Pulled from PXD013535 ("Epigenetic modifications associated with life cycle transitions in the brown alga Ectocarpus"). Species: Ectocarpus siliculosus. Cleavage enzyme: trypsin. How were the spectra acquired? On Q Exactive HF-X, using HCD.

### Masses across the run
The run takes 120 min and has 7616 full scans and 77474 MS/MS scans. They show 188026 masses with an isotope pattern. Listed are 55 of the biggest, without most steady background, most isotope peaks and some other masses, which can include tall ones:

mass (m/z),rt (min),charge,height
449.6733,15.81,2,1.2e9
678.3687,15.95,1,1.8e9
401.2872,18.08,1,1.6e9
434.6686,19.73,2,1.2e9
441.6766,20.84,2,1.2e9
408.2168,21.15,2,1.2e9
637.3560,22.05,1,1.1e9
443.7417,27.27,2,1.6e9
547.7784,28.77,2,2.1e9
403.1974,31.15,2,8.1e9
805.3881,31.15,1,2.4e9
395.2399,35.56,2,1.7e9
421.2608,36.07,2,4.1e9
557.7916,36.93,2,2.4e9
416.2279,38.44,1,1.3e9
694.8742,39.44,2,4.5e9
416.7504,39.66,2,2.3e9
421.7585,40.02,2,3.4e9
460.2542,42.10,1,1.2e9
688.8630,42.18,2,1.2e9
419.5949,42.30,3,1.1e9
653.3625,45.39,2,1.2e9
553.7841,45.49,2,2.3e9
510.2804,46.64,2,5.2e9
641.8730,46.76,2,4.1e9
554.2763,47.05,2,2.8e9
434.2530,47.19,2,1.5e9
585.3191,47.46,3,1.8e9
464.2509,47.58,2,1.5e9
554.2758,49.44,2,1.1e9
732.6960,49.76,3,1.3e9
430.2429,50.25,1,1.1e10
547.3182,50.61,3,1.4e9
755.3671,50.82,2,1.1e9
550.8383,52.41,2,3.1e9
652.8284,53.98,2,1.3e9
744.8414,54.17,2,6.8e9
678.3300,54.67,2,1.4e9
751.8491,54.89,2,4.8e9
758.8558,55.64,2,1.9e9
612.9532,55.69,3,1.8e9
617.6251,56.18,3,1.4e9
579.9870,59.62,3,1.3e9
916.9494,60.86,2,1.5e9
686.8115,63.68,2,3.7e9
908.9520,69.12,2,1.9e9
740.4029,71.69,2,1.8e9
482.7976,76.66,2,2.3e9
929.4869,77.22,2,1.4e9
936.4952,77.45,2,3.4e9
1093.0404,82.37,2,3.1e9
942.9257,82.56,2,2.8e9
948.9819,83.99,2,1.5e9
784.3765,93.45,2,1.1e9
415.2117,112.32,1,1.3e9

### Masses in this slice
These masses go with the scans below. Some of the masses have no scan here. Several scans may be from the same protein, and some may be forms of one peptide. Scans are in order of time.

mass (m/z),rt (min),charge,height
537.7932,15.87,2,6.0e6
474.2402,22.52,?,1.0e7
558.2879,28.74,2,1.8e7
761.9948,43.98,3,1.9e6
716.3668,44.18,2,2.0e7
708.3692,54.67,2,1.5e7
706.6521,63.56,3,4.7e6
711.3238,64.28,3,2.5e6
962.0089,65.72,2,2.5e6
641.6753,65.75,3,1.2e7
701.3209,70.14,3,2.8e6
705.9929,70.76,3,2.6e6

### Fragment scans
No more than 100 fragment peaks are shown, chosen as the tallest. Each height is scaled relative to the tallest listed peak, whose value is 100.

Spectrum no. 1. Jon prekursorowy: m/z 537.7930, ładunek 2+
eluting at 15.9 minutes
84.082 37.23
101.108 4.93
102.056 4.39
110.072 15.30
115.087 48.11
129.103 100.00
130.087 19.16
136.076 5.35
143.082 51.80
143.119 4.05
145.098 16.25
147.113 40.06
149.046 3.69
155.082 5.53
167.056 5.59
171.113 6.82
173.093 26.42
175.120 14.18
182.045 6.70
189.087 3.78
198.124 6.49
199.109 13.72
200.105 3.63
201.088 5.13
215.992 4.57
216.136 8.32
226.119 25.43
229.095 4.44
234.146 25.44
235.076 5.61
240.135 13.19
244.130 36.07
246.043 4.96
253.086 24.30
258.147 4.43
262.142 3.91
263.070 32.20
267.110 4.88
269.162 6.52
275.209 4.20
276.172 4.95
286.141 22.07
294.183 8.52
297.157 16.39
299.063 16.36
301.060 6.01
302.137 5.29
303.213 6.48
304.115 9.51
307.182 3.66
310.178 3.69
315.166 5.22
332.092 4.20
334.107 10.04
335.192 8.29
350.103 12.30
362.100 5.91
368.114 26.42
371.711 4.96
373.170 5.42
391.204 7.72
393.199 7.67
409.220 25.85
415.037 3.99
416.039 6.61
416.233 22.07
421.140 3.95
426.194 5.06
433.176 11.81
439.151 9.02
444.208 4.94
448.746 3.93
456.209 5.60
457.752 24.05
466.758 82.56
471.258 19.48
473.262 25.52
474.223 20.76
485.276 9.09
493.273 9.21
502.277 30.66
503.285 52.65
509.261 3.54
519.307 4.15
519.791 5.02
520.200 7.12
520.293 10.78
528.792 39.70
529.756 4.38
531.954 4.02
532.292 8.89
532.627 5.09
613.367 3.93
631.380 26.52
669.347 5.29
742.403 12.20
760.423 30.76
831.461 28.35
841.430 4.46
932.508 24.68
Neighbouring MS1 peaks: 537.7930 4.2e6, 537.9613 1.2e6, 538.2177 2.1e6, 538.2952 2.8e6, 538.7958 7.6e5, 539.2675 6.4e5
What each peak is:
  84.082 imm(K-NH3)
  101.108 imm(K)
  102.056 imm(E)
  115.087 a2
  129.103 y1-H2O
  130.087 y1-NH3
  143.082 b2
  145.098 internal-AT-CO
  147.113 y1
  155.082 internal-AT-H2O
  173.093 internal-AT
  189.087 internal-TS
  201.088 internal-AE
  216.136 a3
  226.119 b3-H2O
  234.146 y2
  240.135 internal-EK-H2O
  244.130 b3
  258.147 internal-EK
  297.157 b4-H2O
  302.137 internal-TAE
  315.166 b4
  335.192 y3
  371.711 y7-H2O^2
  373.170 internal-ATAE
  416.233 y8^2
  444.208 b5
  457.752 y9-H2O^2
  466.758 y9^2
  485.276 y5-H2O
  493.273 y10-H2O^2
  502.277 y10^2
  503.285 y5
  528.792 p-H2O^2
  613.367 y6-H2O
  631.380 y6
  760.423 y7
  831.461 y8
  932.508 y9
Interpretation: AATAEKPATSK
Match confidence: 0.99

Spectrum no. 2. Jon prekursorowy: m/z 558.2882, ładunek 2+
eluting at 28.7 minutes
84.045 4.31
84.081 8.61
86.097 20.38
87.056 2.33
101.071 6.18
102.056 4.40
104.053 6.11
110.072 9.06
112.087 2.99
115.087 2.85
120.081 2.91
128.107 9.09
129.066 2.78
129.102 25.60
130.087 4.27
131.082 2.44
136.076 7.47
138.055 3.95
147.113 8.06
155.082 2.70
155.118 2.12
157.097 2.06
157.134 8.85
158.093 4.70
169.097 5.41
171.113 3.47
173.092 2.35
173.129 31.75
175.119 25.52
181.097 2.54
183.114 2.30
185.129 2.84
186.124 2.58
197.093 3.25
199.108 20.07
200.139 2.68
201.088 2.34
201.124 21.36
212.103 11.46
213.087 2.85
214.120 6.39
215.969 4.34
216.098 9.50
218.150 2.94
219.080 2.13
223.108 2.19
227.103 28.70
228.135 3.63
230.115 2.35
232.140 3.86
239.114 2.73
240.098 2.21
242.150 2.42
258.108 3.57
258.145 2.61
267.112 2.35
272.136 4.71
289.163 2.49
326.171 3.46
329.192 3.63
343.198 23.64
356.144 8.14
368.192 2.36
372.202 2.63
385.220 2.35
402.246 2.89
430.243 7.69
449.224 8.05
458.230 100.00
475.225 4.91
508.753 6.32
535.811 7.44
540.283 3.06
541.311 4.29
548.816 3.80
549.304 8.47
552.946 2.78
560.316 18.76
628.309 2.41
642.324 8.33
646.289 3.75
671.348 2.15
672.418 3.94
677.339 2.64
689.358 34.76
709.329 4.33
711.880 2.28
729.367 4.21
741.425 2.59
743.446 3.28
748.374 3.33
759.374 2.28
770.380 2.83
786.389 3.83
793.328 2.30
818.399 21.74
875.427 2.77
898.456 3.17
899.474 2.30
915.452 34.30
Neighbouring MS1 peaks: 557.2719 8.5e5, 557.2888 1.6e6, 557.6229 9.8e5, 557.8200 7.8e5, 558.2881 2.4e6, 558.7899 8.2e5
What each peak is:
  84.045 imm(E-H2O)
  86.097 imm(L/I)
  87.056 imm(N)
  102.056 imm(E)
  112.087 imm(R-NH3)
  158.093 y1-NH3
  171.113 internal-TP-CO
  173.129 a2
  175.119 y1
  181.097 internal-TP-H2O
  183.114 b2-H2O
  199.108 internal-TP
  200.139 internal-LN-CO
  201.124 b2
  227.103 internal-PE
  228.135 internal-LN
  272.136 y2-NH3
  289.163 y2
  356.144 internal-PEE
  385.220 y3-NH3
  402.246 y3
  449.224 y8-H2O^2
  458.230 y8^2
  508.753 y9^2
  560.316 y5
  671.348 y6-H2O
  689.358 y6
  818.399 y7
  915.452 y8
Interpretation: VTPEEGTLNR
Match confidence: 0.99

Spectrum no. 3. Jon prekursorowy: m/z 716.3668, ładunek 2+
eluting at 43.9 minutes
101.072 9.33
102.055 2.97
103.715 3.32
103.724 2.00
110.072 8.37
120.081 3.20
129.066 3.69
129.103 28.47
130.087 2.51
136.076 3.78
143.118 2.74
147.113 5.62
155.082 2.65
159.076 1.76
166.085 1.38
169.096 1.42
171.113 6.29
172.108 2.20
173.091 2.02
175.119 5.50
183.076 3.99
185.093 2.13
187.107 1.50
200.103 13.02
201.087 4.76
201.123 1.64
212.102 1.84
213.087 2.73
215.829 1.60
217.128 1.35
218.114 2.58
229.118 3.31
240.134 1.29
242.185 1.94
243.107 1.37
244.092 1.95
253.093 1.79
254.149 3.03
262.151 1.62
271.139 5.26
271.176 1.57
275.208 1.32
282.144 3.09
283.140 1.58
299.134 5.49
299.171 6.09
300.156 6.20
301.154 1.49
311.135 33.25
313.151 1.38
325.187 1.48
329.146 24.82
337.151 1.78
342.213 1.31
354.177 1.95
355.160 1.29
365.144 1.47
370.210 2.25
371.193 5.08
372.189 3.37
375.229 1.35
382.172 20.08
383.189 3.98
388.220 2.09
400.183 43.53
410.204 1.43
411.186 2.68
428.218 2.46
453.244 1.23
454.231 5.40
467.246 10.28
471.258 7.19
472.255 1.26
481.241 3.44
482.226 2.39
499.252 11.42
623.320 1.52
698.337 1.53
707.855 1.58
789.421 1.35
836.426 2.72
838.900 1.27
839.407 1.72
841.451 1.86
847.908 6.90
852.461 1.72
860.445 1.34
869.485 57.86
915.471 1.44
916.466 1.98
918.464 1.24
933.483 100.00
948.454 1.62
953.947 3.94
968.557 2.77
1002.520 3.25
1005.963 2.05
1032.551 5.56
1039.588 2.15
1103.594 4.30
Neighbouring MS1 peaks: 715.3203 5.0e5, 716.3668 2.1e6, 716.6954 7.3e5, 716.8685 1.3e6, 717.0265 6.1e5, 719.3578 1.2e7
What each peak is:
  101.072 imm(Q)
  102.055 a1
  143.118 internal-AV-CO
  155.082 internal-PG
  171.113 internal-AV
  172.108 internal-AQ-CO
  173.091 a2
  175.119 y1
  183.076 b2-H2O
  200.103 internal-AQ
  201.087 b2
  201.123 internal-LS
  212.102 internal-PGG
  254.149 internal-VPG
  262.151 y2
  271.139 internal-AQA
  299.171 internal-QAV
  301.154 a3
  311.135 b3-H2O
  325.187 internal-AVPG
  329.146 b3
  370.210 internal-AQAV
  372.189 a4
  382.172 b4-H2O
  400.183 b4
  410.204 y8-NH3^2
  467.246 y9^2
  471.258 a5
  481.241 b5-H2O
  482.226 b5-NH3
  499.252 b5
  623.320 y5
  707.855 p-NH3^2
  836.426 y8
  869.485 y9-CH4SO
  915.471 y9-H2O
  933.483 y9
  968.557 y10-CH4SO
  1032.551 y10
  1039.588 y11-CH4SO
  1103.594 y11
Interpretation: EAQAVPGGVM[+15.9949]TLSR
Match confidence: 0.99

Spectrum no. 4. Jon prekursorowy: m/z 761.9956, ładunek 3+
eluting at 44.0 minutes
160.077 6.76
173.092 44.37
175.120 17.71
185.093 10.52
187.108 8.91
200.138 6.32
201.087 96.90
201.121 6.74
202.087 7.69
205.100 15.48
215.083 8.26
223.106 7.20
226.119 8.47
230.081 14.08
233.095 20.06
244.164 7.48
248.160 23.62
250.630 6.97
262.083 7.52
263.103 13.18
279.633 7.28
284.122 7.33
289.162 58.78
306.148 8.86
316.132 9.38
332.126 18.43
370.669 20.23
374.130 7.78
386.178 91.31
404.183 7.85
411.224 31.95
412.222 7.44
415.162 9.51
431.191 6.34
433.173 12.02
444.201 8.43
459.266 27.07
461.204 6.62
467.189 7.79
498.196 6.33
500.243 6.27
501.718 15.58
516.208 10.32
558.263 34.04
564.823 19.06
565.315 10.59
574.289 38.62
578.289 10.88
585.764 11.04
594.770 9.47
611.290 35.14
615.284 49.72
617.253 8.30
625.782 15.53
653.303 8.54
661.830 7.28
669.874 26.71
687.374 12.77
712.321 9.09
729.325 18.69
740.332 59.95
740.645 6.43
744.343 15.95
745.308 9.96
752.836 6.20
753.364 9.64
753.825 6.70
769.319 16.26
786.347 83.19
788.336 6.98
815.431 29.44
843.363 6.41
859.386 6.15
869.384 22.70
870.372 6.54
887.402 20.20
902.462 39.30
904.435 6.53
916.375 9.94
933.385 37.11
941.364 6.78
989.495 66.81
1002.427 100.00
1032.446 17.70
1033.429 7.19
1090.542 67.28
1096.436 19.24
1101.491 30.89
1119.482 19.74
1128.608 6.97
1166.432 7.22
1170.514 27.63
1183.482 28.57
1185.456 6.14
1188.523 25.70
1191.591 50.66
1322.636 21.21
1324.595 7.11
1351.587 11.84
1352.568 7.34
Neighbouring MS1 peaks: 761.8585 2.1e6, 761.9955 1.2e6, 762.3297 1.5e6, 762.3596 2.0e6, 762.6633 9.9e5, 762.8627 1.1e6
What each peak is:
  175.120 y1
  187.108 internal-VS
  226.119 internal-PQ
  263.103 internal-FD
  279.633 y5^2
  289.162 y2
  306.148 b6^2
  370.669 b7^2
  386.178 b4
  404.183 y3
  444.201 b8^2
  461.204 y4
  467.189 y9^2
  501.718 b9^2
  558.263 y5
  585.764 b11-H2O^2
  594.770 b11^2
  611.290 b6
  615.284 y6
  617.253 internal-PQEFD
  729.325 y7
  740.332 b7
  769.319 y8-NH3
  786.347 y8
  869.384 b8-H2O
  870.372 b8-NH3
  887.402 b8
  933.385 y9
  1002.427 b9
  1032.446 y10-CH4SO
  1096.436 y10
  1101.491 b10
  1119.482 y11-CH4SO
  1170.514 b11-H2O
  1183.482 y11
  1188.523 b11
  1351.587 b12
Interpretation: RGGDPQEFDVSYM[+15.9949]GNGPGDNR
Match confidence: 0.99
Further peaks fit a co-eluting peptide: AEMTTSSGAIYYTK, charge 2, m/z 761.86; its peaks: b2 201.087, y2 248.160, b3 332.126, y3 411.224, b4 433.173, y4 574.289, y5 687.374, y7 815.431, y8 902.462, y9 989.495, y10 1090.542, y11 1191.591, y12 1322.636

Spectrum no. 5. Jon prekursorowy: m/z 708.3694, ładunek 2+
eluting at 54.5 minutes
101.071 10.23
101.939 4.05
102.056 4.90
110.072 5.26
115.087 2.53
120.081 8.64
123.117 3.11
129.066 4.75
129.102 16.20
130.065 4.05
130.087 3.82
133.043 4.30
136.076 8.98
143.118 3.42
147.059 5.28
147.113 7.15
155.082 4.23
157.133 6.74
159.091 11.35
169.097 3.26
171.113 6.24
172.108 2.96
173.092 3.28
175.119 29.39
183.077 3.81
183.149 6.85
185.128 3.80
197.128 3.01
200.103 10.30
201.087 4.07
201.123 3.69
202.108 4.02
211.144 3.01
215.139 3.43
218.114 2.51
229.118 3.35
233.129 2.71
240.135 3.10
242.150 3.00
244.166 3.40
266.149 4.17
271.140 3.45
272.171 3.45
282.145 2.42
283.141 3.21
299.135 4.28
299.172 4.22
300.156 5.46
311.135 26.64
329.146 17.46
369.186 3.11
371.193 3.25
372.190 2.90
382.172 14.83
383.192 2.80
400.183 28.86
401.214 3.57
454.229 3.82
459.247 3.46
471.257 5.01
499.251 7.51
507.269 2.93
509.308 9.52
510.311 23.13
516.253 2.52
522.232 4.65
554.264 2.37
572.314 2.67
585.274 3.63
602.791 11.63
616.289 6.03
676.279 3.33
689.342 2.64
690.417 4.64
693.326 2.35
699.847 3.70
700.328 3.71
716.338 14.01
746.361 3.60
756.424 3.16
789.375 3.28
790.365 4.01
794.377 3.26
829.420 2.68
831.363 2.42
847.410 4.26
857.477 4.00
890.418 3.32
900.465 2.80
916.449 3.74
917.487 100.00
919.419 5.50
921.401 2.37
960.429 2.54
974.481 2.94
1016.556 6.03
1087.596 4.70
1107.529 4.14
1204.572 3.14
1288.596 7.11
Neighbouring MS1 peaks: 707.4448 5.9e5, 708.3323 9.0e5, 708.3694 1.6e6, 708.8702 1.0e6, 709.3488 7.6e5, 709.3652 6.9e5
Against scan 3, this peptide measures about 15.99 Da lighter. Recurring here: scan 3's b2, b3, b4, b5 and y1. Moved by the same mass, divided by the ion's charge: that scan's y9 to 917.487, y9^2 to 459.247, y10 to 1016.556, y11 to 1087.596.
What each peak is:
  101.071 imm(Q)
  102.056 a1
  173.092 a2
  175.119 y1
  183.077 b2-H2O
  201.087 b2
  271.140 internal-AQA
  299.172 internal-QAV
  311.135 b3-H2O
  329.146 b3
  372.190 a4
  382.172 b4-H2O
  400.183 b4
  459.247 y9^2
  471.257 a5
  499.251 b5
  693.326 b8-NH3
  900.465 y9-NH3
  917.487 y9
  1016.556 y10
  1087.596 y11
Interpretation: EAQAVPGGVMTLSR
Match confidence: 0.90

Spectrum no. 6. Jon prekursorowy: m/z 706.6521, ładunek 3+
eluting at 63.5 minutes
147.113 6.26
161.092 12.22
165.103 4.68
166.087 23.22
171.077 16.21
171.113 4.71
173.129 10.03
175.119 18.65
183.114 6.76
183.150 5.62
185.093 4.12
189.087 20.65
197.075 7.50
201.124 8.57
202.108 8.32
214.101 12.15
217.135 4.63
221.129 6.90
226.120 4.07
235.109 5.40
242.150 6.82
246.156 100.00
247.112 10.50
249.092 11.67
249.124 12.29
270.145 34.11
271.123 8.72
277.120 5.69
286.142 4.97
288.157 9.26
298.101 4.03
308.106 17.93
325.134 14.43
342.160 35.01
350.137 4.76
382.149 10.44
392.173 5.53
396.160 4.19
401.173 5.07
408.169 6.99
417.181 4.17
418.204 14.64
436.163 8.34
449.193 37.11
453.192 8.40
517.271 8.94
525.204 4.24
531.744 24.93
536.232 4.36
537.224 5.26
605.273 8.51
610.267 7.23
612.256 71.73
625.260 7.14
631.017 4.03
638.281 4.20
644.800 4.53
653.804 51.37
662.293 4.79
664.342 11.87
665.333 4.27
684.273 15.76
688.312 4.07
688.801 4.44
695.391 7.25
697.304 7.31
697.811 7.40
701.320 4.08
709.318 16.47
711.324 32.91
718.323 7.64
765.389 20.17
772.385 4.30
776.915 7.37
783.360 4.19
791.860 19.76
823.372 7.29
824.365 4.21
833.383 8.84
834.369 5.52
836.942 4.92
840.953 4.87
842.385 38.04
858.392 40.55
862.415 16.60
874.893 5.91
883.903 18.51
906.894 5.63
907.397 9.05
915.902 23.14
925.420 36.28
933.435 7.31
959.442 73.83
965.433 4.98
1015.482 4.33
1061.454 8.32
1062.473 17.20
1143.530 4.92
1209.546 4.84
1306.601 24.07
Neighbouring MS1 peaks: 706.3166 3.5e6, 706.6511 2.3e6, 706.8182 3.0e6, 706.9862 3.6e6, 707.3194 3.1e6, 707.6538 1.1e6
What each peak is:
  161.092 a2
  171.077 b2-H2O
  173.129 internal-TV-CO
  175.119 y1
  183.114 internal-TV-H2O
  189.087 b2
  201.124 internal-TV
  221.129 internal-TF-CO
  246.156 y2
  247.112 internal-VM[+15.9949]
  249.092 internal-M[+15.9949]T
  249.124 internal-TF
  270.145 b3-H2O
  277.120 internal-FE
  288.157 b3
  396.160 internal-M[+15.9949]TF
  417.181 b4-H2O
  418.204 y4
  517.271 y5
  525.204 internal-M[+15.9949]TFE
  531.744 y9^2
  605.273 y10^2
  644.800 y11-H2O^2
  653.804 y11^2
  664.342 y6
  709.318 y12-H2O^2
  718.323 y12^2
  765.389 y7
  791.860 y13^2
  833.383 y14-H2O^2
  842.385 y14^2
  883.903 y15-CH4SO^2
  906.894 y15-H2O^2
  907.397 y15-H2O^2 isotope
  915.902 y15^2
  925.420 y8
  933.435 y16-CH4SO^2
  965.433 y16^2
  1062.473 y9
  1209.546 y10
  1306.601 y11
Interpretation: STVM[+15.9949]TFEPFHC[+57.0215]TFVGDAR
Match confidence: 0.99

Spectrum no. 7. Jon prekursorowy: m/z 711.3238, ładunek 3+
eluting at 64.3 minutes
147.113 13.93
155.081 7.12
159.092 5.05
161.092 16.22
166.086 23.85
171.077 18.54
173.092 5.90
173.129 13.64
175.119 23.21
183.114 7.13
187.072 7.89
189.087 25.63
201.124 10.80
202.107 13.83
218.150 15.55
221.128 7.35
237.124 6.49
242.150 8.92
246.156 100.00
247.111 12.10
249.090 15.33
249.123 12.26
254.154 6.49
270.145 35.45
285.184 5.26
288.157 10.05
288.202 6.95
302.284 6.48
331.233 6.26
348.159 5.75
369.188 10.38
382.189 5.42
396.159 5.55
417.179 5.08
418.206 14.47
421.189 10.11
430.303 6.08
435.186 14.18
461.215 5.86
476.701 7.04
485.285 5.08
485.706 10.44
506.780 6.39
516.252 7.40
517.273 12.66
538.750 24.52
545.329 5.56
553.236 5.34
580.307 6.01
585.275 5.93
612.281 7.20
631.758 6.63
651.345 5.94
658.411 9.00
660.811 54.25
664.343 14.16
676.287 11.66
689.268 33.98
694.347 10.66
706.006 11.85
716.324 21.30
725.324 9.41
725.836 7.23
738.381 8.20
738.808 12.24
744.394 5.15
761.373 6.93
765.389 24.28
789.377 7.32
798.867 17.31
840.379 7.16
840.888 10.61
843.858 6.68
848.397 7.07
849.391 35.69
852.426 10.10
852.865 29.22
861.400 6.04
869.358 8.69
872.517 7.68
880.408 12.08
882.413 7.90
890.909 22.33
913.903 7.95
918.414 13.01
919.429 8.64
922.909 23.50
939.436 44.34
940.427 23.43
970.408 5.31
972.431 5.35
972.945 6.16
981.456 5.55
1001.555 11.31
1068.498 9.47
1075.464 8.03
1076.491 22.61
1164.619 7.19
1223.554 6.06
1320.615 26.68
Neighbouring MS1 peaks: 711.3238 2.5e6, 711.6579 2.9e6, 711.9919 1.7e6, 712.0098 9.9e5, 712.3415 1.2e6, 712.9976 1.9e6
Against scan 6, this peptide measures about 14.02 Da heavier. Recurring here: that scan's b2, b3, y1, y2, y4, y5, y6 and y7. Shifted by that mass, divided by the ion's charge: scan 6's y8 to 939.436, y9 to 1076.491, y9^2 to 538.750, y10 to 1223.554, y10^2 to 612.281.
What each peak is:
  161.092 a2
  171.077 b2-H2O
  173.129 internal-TV-CO
  175.119 y1
  183.114 internal-TV-H2O
  187.072 internal-DA
  189.087 b2
  201.124 internal-TV
  221.128 internal-TF-CO
  246.156 y2
  247.111 internal-VM[+15.9949]
  249.090 internal-M[+15.9949]T
  249.123 internal-TF
  270.145 b3-H2O
  288.157 b3
  348.159 internal-TVM[+15.9949]
  382.189 internal-PFH
  396.159 internal-M[+15.9949]TF
  417.179 b4-H2O
  418.206 y4
  461.215 y8-H2O^2
  517.273 y5
  538.750 y9^2
  612.281 y10^2
  660.811 y11^2
  664.343 y6
  716.324 y12-H2O^2
  765.389 y7
  798.867 y13^2
  840.379 y14-H2O^2
  840.888 y14-H2O^2 isotope
  849.391 y14^2
  890.909 y15-CH4SO^2
  913.903 y15-H2O^2
  922.909 y15^2
  939.436 y8
  1076.491 y9
  1223.554 y10
  1320.615 y11
Interpretation: STVM[+15.9949]TFEPFHC[+71.0371]TFVGDAR
Match confidence: 0.90

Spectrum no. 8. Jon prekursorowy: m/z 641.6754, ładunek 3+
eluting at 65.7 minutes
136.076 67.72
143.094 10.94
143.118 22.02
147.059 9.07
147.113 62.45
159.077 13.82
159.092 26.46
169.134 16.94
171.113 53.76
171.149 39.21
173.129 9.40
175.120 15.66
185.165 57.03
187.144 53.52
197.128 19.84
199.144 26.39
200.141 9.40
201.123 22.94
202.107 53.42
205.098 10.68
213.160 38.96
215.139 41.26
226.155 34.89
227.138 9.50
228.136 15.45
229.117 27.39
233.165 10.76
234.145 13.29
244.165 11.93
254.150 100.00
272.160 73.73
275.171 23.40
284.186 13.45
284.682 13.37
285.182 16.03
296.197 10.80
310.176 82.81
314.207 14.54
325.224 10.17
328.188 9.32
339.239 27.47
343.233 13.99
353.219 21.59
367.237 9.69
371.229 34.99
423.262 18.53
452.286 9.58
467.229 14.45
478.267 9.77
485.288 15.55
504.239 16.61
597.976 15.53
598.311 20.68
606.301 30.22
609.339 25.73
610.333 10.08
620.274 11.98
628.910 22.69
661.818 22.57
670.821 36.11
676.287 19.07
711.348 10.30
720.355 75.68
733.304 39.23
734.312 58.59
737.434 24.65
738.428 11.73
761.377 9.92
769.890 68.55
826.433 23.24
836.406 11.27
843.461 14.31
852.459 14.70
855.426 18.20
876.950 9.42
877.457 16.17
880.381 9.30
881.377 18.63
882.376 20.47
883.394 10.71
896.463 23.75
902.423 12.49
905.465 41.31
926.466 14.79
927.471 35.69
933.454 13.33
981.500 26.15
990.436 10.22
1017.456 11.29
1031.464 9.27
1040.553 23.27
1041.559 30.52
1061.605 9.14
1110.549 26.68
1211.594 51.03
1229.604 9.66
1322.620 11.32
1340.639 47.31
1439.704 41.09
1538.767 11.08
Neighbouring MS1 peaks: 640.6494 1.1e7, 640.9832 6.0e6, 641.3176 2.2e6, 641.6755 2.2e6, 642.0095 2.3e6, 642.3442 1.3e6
What each peak is:
  136.076 imm(Y)
  143.118 a2
  147.113 y1
  159.077 internal-GT
  159.092 imm(W)
  171.113 b2
  171.149 internal-VV-CO
  185.165 internal-LV-CO
  187.144 internal-TL-CO
  197.128 internal-TL-H2O
  199.144 internal-VV
  201.123 internal-VE-CO
  213.160 internal-LV
  215.139 internal-TL
  229.117 internal-VE
  244.165 a3
  254.150 b3-H2O
  272.160 b3
  296.197 internal-TLV-H2O
  310.176 y2
  314.207 internal-TLV
  328.188 internal-VVE
  367.237 b4-H2O
  371.229 internal-GTLV
  423.262 y3
  606.301 y9^2
  609.339 y4
  661.818 y10-H2O^2
  670.821 y10^2
  711.348 y11-H2O^2
  720.355 y11^2
  737.434 y5
  761.377 y12-NH3^2
  769.890 y12^2
  826.433 y13^2
  852.459 y6
  876.950 y14^2
  877.457 y14^2 isotope
  896.463 y15-H2O^2
  905.465 y15^2
  981.500 y7
  1110.549 y8
  1211.594 y9
  1322.620 y10-H2O
  1340.639 y10
  1439.704 y11
  1538.767 y12
Interpretation: IGTLVVETEEDKWIYK
Match confidence: 0.99

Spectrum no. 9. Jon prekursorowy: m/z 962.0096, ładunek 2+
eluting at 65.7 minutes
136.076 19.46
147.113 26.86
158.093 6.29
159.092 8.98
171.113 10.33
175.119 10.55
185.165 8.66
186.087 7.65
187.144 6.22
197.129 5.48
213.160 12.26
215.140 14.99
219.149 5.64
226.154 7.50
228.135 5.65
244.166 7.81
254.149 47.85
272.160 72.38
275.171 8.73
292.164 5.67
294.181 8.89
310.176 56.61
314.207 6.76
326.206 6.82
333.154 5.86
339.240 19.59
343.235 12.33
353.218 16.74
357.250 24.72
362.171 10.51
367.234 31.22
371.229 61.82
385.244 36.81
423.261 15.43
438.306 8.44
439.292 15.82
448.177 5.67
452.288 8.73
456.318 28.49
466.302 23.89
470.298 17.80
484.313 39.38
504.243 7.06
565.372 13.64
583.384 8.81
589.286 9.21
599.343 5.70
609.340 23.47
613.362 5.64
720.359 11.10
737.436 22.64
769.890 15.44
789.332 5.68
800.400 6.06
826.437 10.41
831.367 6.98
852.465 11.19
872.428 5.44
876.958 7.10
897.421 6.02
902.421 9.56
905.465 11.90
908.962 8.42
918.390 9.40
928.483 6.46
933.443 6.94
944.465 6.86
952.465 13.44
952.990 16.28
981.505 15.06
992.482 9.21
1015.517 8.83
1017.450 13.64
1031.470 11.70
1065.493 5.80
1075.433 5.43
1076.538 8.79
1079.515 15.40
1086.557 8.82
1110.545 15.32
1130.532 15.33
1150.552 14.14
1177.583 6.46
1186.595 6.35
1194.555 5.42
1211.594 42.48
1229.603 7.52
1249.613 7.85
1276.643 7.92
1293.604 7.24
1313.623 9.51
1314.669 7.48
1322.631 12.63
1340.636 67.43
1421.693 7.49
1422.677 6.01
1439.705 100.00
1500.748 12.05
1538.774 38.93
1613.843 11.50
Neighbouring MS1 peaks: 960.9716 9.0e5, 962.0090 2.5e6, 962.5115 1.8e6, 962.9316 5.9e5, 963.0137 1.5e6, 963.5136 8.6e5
Same neutral mass as scan 8, in a different charge state and at about the same time. The peaks in common include that scan's y10, y11, y11^2, y12, y12^2, y13^2, y14^2 and y15^2.
What each peak is:
  136.076 imm(Y)
  147.113 y1
  159.092 imm(W)
  171.113 b2
  185.165 internal-LV-CO
  187.144 internal-TL-CO
  197.129 internal-TL-H2O
  213.160 internal-LV
  215.140 internal-TL
  244.166 a3
  254.149 b3-H2O
  272.160 b3
  292.164 y2-H2O
  310.176 y2
  314.207 internal-TLV
  357.250 a4
  367.234 b4-H2O
  371.229 internal-GTLV
  385.244 b4
  423.261 y3
  456.318 a5
  466.302 b5-H2O
  484.313 b5
  565.372 b6-H2O
  583.384 b6
  609.340 y4
  720.359 y11^2
  737.436 y5
  769.890 y12^2
  826.437 y13^2
  852.465 y6
  876.958 y14^2
  905.465 y15^2
  981.505 y7
  1110.545 y8
  1186.595 b11
  1211.594 y9
  1314.669 b12
  1322.631 y10-H2O
  1340.636 y10
  1421.693 y11-H2O
  1422.677 y11-NH3
  1439.705 y11
  1500.748 b13
  1538.774 y12
  1613.843 b14
Interpretation: IGTLVVETEEDKWIYK
Match confidence: 0.99
Further peaks fit a co-eluting peptide: NAFDYYASGANDM[+15.9949]VTLR, charge 2, m/z 962.43; its peaks: y1 175.119, b2 186.087, b3 333.154, y9 992.482, y10 1079.515, y11 1150.552, y12 1313.623

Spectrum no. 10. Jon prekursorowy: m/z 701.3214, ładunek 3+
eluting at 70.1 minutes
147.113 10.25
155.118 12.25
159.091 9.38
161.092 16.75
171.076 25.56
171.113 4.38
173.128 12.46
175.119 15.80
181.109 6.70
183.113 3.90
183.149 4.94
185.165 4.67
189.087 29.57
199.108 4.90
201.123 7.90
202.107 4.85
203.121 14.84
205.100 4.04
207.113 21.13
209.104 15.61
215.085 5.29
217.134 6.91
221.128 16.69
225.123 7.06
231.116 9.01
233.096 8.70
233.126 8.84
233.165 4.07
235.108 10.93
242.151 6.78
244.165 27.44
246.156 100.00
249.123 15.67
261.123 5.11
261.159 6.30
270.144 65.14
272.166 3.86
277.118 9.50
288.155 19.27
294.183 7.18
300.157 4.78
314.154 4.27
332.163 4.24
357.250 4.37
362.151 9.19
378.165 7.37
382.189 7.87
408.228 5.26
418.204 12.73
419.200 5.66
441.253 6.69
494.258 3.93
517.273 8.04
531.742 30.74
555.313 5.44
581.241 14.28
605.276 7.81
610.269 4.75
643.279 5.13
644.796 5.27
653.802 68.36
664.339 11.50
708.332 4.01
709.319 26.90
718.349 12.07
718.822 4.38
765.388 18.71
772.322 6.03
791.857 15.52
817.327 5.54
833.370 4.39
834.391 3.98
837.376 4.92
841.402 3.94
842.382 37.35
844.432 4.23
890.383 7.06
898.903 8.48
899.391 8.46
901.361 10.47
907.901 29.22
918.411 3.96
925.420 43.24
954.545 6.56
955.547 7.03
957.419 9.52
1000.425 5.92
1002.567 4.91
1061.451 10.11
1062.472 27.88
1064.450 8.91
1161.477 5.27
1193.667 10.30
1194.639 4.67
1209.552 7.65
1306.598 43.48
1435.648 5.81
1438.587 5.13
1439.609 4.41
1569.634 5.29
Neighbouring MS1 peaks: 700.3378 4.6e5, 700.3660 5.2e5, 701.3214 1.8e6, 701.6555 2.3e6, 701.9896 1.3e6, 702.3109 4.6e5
Against scan 6, the neutral mass is about 15.99 Da lighter. Shared peaks include that scan's y9, y9^2, y10, y10^2, y11, y11^2, y13^2 and y14^2. Shifted by that mass, divided by the ion's charge: that scan's y15^2 to 907.901.
What each peak is:
  161.092 a2
  171.076 b2-H2O
  173.128 internal-TV-CO
  175.119 y1
  183.113 internal-TV-H2O
  189.087 b2
  201.123 internal-TV
  203.121 internal-VM-CO
  205.100 internal-MT-CO
  215.085 internal-MT-H2O
  221.128 internal-TF-CO
  231.116 internal-VM
  233.096 internal-MT
  246.156 y2
  249.123 internal-TF
  270.144 b3-H2O
  277.118 internal-FE
  288.155 b3
  314.154 internal-TVM-H2O
  332.163 internal-TVM
  378.165 internal-TFE
  382.189 internal-PFH
  418.204 y4
  419.200 b4
  517.273 y5
  531.742 y9^2
  605.276 y10^2
  644.796 y11-H2O^2
  653.802 y11^2
  664.339 y6
  709.319 y12-H2O^2
  765.388 y7
  791.857 y13^2
  833.370 y14-H2O^2
  842.382 y14^2
  898.903 y15-H2O^2
  899.391 y15-NH3^2
  907.901 y15^2
  925.420 y8
  1062.472 y9
  1209.552 y10
  1306.598 y11
  1435.648 y12
Interpretation: STVMTFEPFHC[+57.0215]TFVGDAR
Match confidence: 0.99

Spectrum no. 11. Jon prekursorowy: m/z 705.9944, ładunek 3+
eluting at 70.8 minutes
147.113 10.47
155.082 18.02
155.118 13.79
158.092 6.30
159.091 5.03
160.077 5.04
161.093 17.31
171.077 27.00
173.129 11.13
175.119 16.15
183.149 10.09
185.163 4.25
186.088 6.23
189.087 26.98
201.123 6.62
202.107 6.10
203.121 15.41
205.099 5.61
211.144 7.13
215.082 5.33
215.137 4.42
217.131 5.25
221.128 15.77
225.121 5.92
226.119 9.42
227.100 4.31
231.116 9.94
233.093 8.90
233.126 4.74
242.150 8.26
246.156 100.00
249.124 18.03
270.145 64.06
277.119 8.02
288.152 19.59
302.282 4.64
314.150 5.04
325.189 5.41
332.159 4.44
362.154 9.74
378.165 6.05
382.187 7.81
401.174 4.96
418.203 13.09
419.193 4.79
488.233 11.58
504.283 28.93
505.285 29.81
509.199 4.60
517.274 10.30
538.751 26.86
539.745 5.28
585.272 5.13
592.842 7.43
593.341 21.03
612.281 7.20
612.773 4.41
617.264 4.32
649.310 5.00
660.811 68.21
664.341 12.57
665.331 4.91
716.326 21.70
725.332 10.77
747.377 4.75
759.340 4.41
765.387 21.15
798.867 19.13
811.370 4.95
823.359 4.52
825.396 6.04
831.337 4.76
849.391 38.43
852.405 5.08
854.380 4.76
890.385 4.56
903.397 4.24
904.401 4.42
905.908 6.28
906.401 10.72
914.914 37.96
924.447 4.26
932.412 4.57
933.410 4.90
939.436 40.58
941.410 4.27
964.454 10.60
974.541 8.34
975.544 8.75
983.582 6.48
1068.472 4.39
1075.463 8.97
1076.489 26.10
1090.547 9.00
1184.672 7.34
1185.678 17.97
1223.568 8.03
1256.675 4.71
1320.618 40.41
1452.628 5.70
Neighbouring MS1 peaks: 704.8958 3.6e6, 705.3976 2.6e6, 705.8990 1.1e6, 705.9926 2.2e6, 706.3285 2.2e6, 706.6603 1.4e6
Against scan 10, this peptide measures about 14.02 Da heavier. Recurring here: that scan's b3, b4, y1, y2, y4, y5, y6 and y7. Shifted by that mass, divided by the ion's charge: that scan's y8 to 939.436, y9 to 1076.489, y9^2 to 538.751, y10 to 1223.568, y10^2 to 612.281.
What each peak is:
  158.092 y1-NH3
  161.093 a2
  171.077 b2-H2O
  173.129 internal-TV-CO
  175.119 y1
  189.087 b2
  201.123 internal-TV
  203.121 internal-VM-CO
  221.128 internal-TF-CO
  227.100 internal-EP
  231.116 internal-VM
  246.156 y2
  249.124 internal-TF
  270.145 b3-H2O
  277.119 internal-FE
  288.152 b3
  378.165 internal-TFE
  382.187 internal-PFH
  401.174 y4-NH3
  418.203 y4
  419.193 b4
  517.274 y5
  538.751 y9^2
  612.281 y10^2
  649.310 b6-H2O
  660.811 y11^2
  664.341 y6
  716.326 y12-H2O^2
  725.332 y12^2
  747.377 y7-H2O
  765.387 y7
  798.867 y13^2
  849.391 y14^2
  905.908 y15-H2O^2
  906.401 y15-NH3^2
  914.914 y15^2
  939.436 y8
  964.454 y16^2
  1076.489 y9
  1223.568 y10
  1320.618 y11
  1452.628 b12
Interpretation: STVMTFEPFHC[+71.0371]TFVGDAR
Match confidence: 0.90

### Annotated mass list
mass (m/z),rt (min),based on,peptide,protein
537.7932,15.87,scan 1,AATAEKPATSK,FBP
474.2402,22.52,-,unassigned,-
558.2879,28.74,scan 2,VTPEEGTLNR,ADP ribosyltransferase domain-containing protein (D7FIZ4)
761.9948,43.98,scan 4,RGGDPQEFDVSYM[+15.9949]GNGPGDNR,ADP ribosyltransferase domain-containing protein (D7FIZ4)
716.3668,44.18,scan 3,EAQAVPGGVM[+15.9949]TLSR,FBP
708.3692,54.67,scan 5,EAQAVPGGVMTLSR,FBP
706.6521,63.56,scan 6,STVM[+15.9949]TFEPFHC[+57.0215]TFVGDAR,ADP ribosyltransferase domain-containing protein (D7FIZ4)
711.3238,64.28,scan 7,STVM[+15.9949]TFEPFHC[+71.0371]TFVGDAR,ADP ribosyltransferase domain-containing protein (D7FIZ4)
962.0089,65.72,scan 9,IGTLVVETEEDKWIYK,ADP ribosyltransferase domain-containing protein (D7FIZ4)
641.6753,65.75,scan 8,IGTLVVETEEDKWIYK,ADP ribosyltransferase domain-containing protein (D7FIZ4)
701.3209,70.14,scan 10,STVMTFEPFHC[+57.0215]TFVGDAR,ADP ribosyltransferase domain-containing protein (D7FIZ4)
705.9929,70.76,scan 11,STVMTFEPFHC[+71.0371]TFVGDAR,ADP ribosyltransferase domain-containing protein (D7FIZ4)

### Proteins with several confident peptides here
- Scans 1, 3 and 5: 2 peptides of fructose-bisphosphatase (FBP, D8LLS2). These scans cover residues 44-68 of its 406 residues.
- Scans 2, 4, 6, 7, 8, 9, 10 and 11: 4 peptides of ADP ribosyltransferase domain-containing protein (Esi_0125_0013, D7FIZ4). These scans cover residues 306-323 and 327-373 of its 379 residues.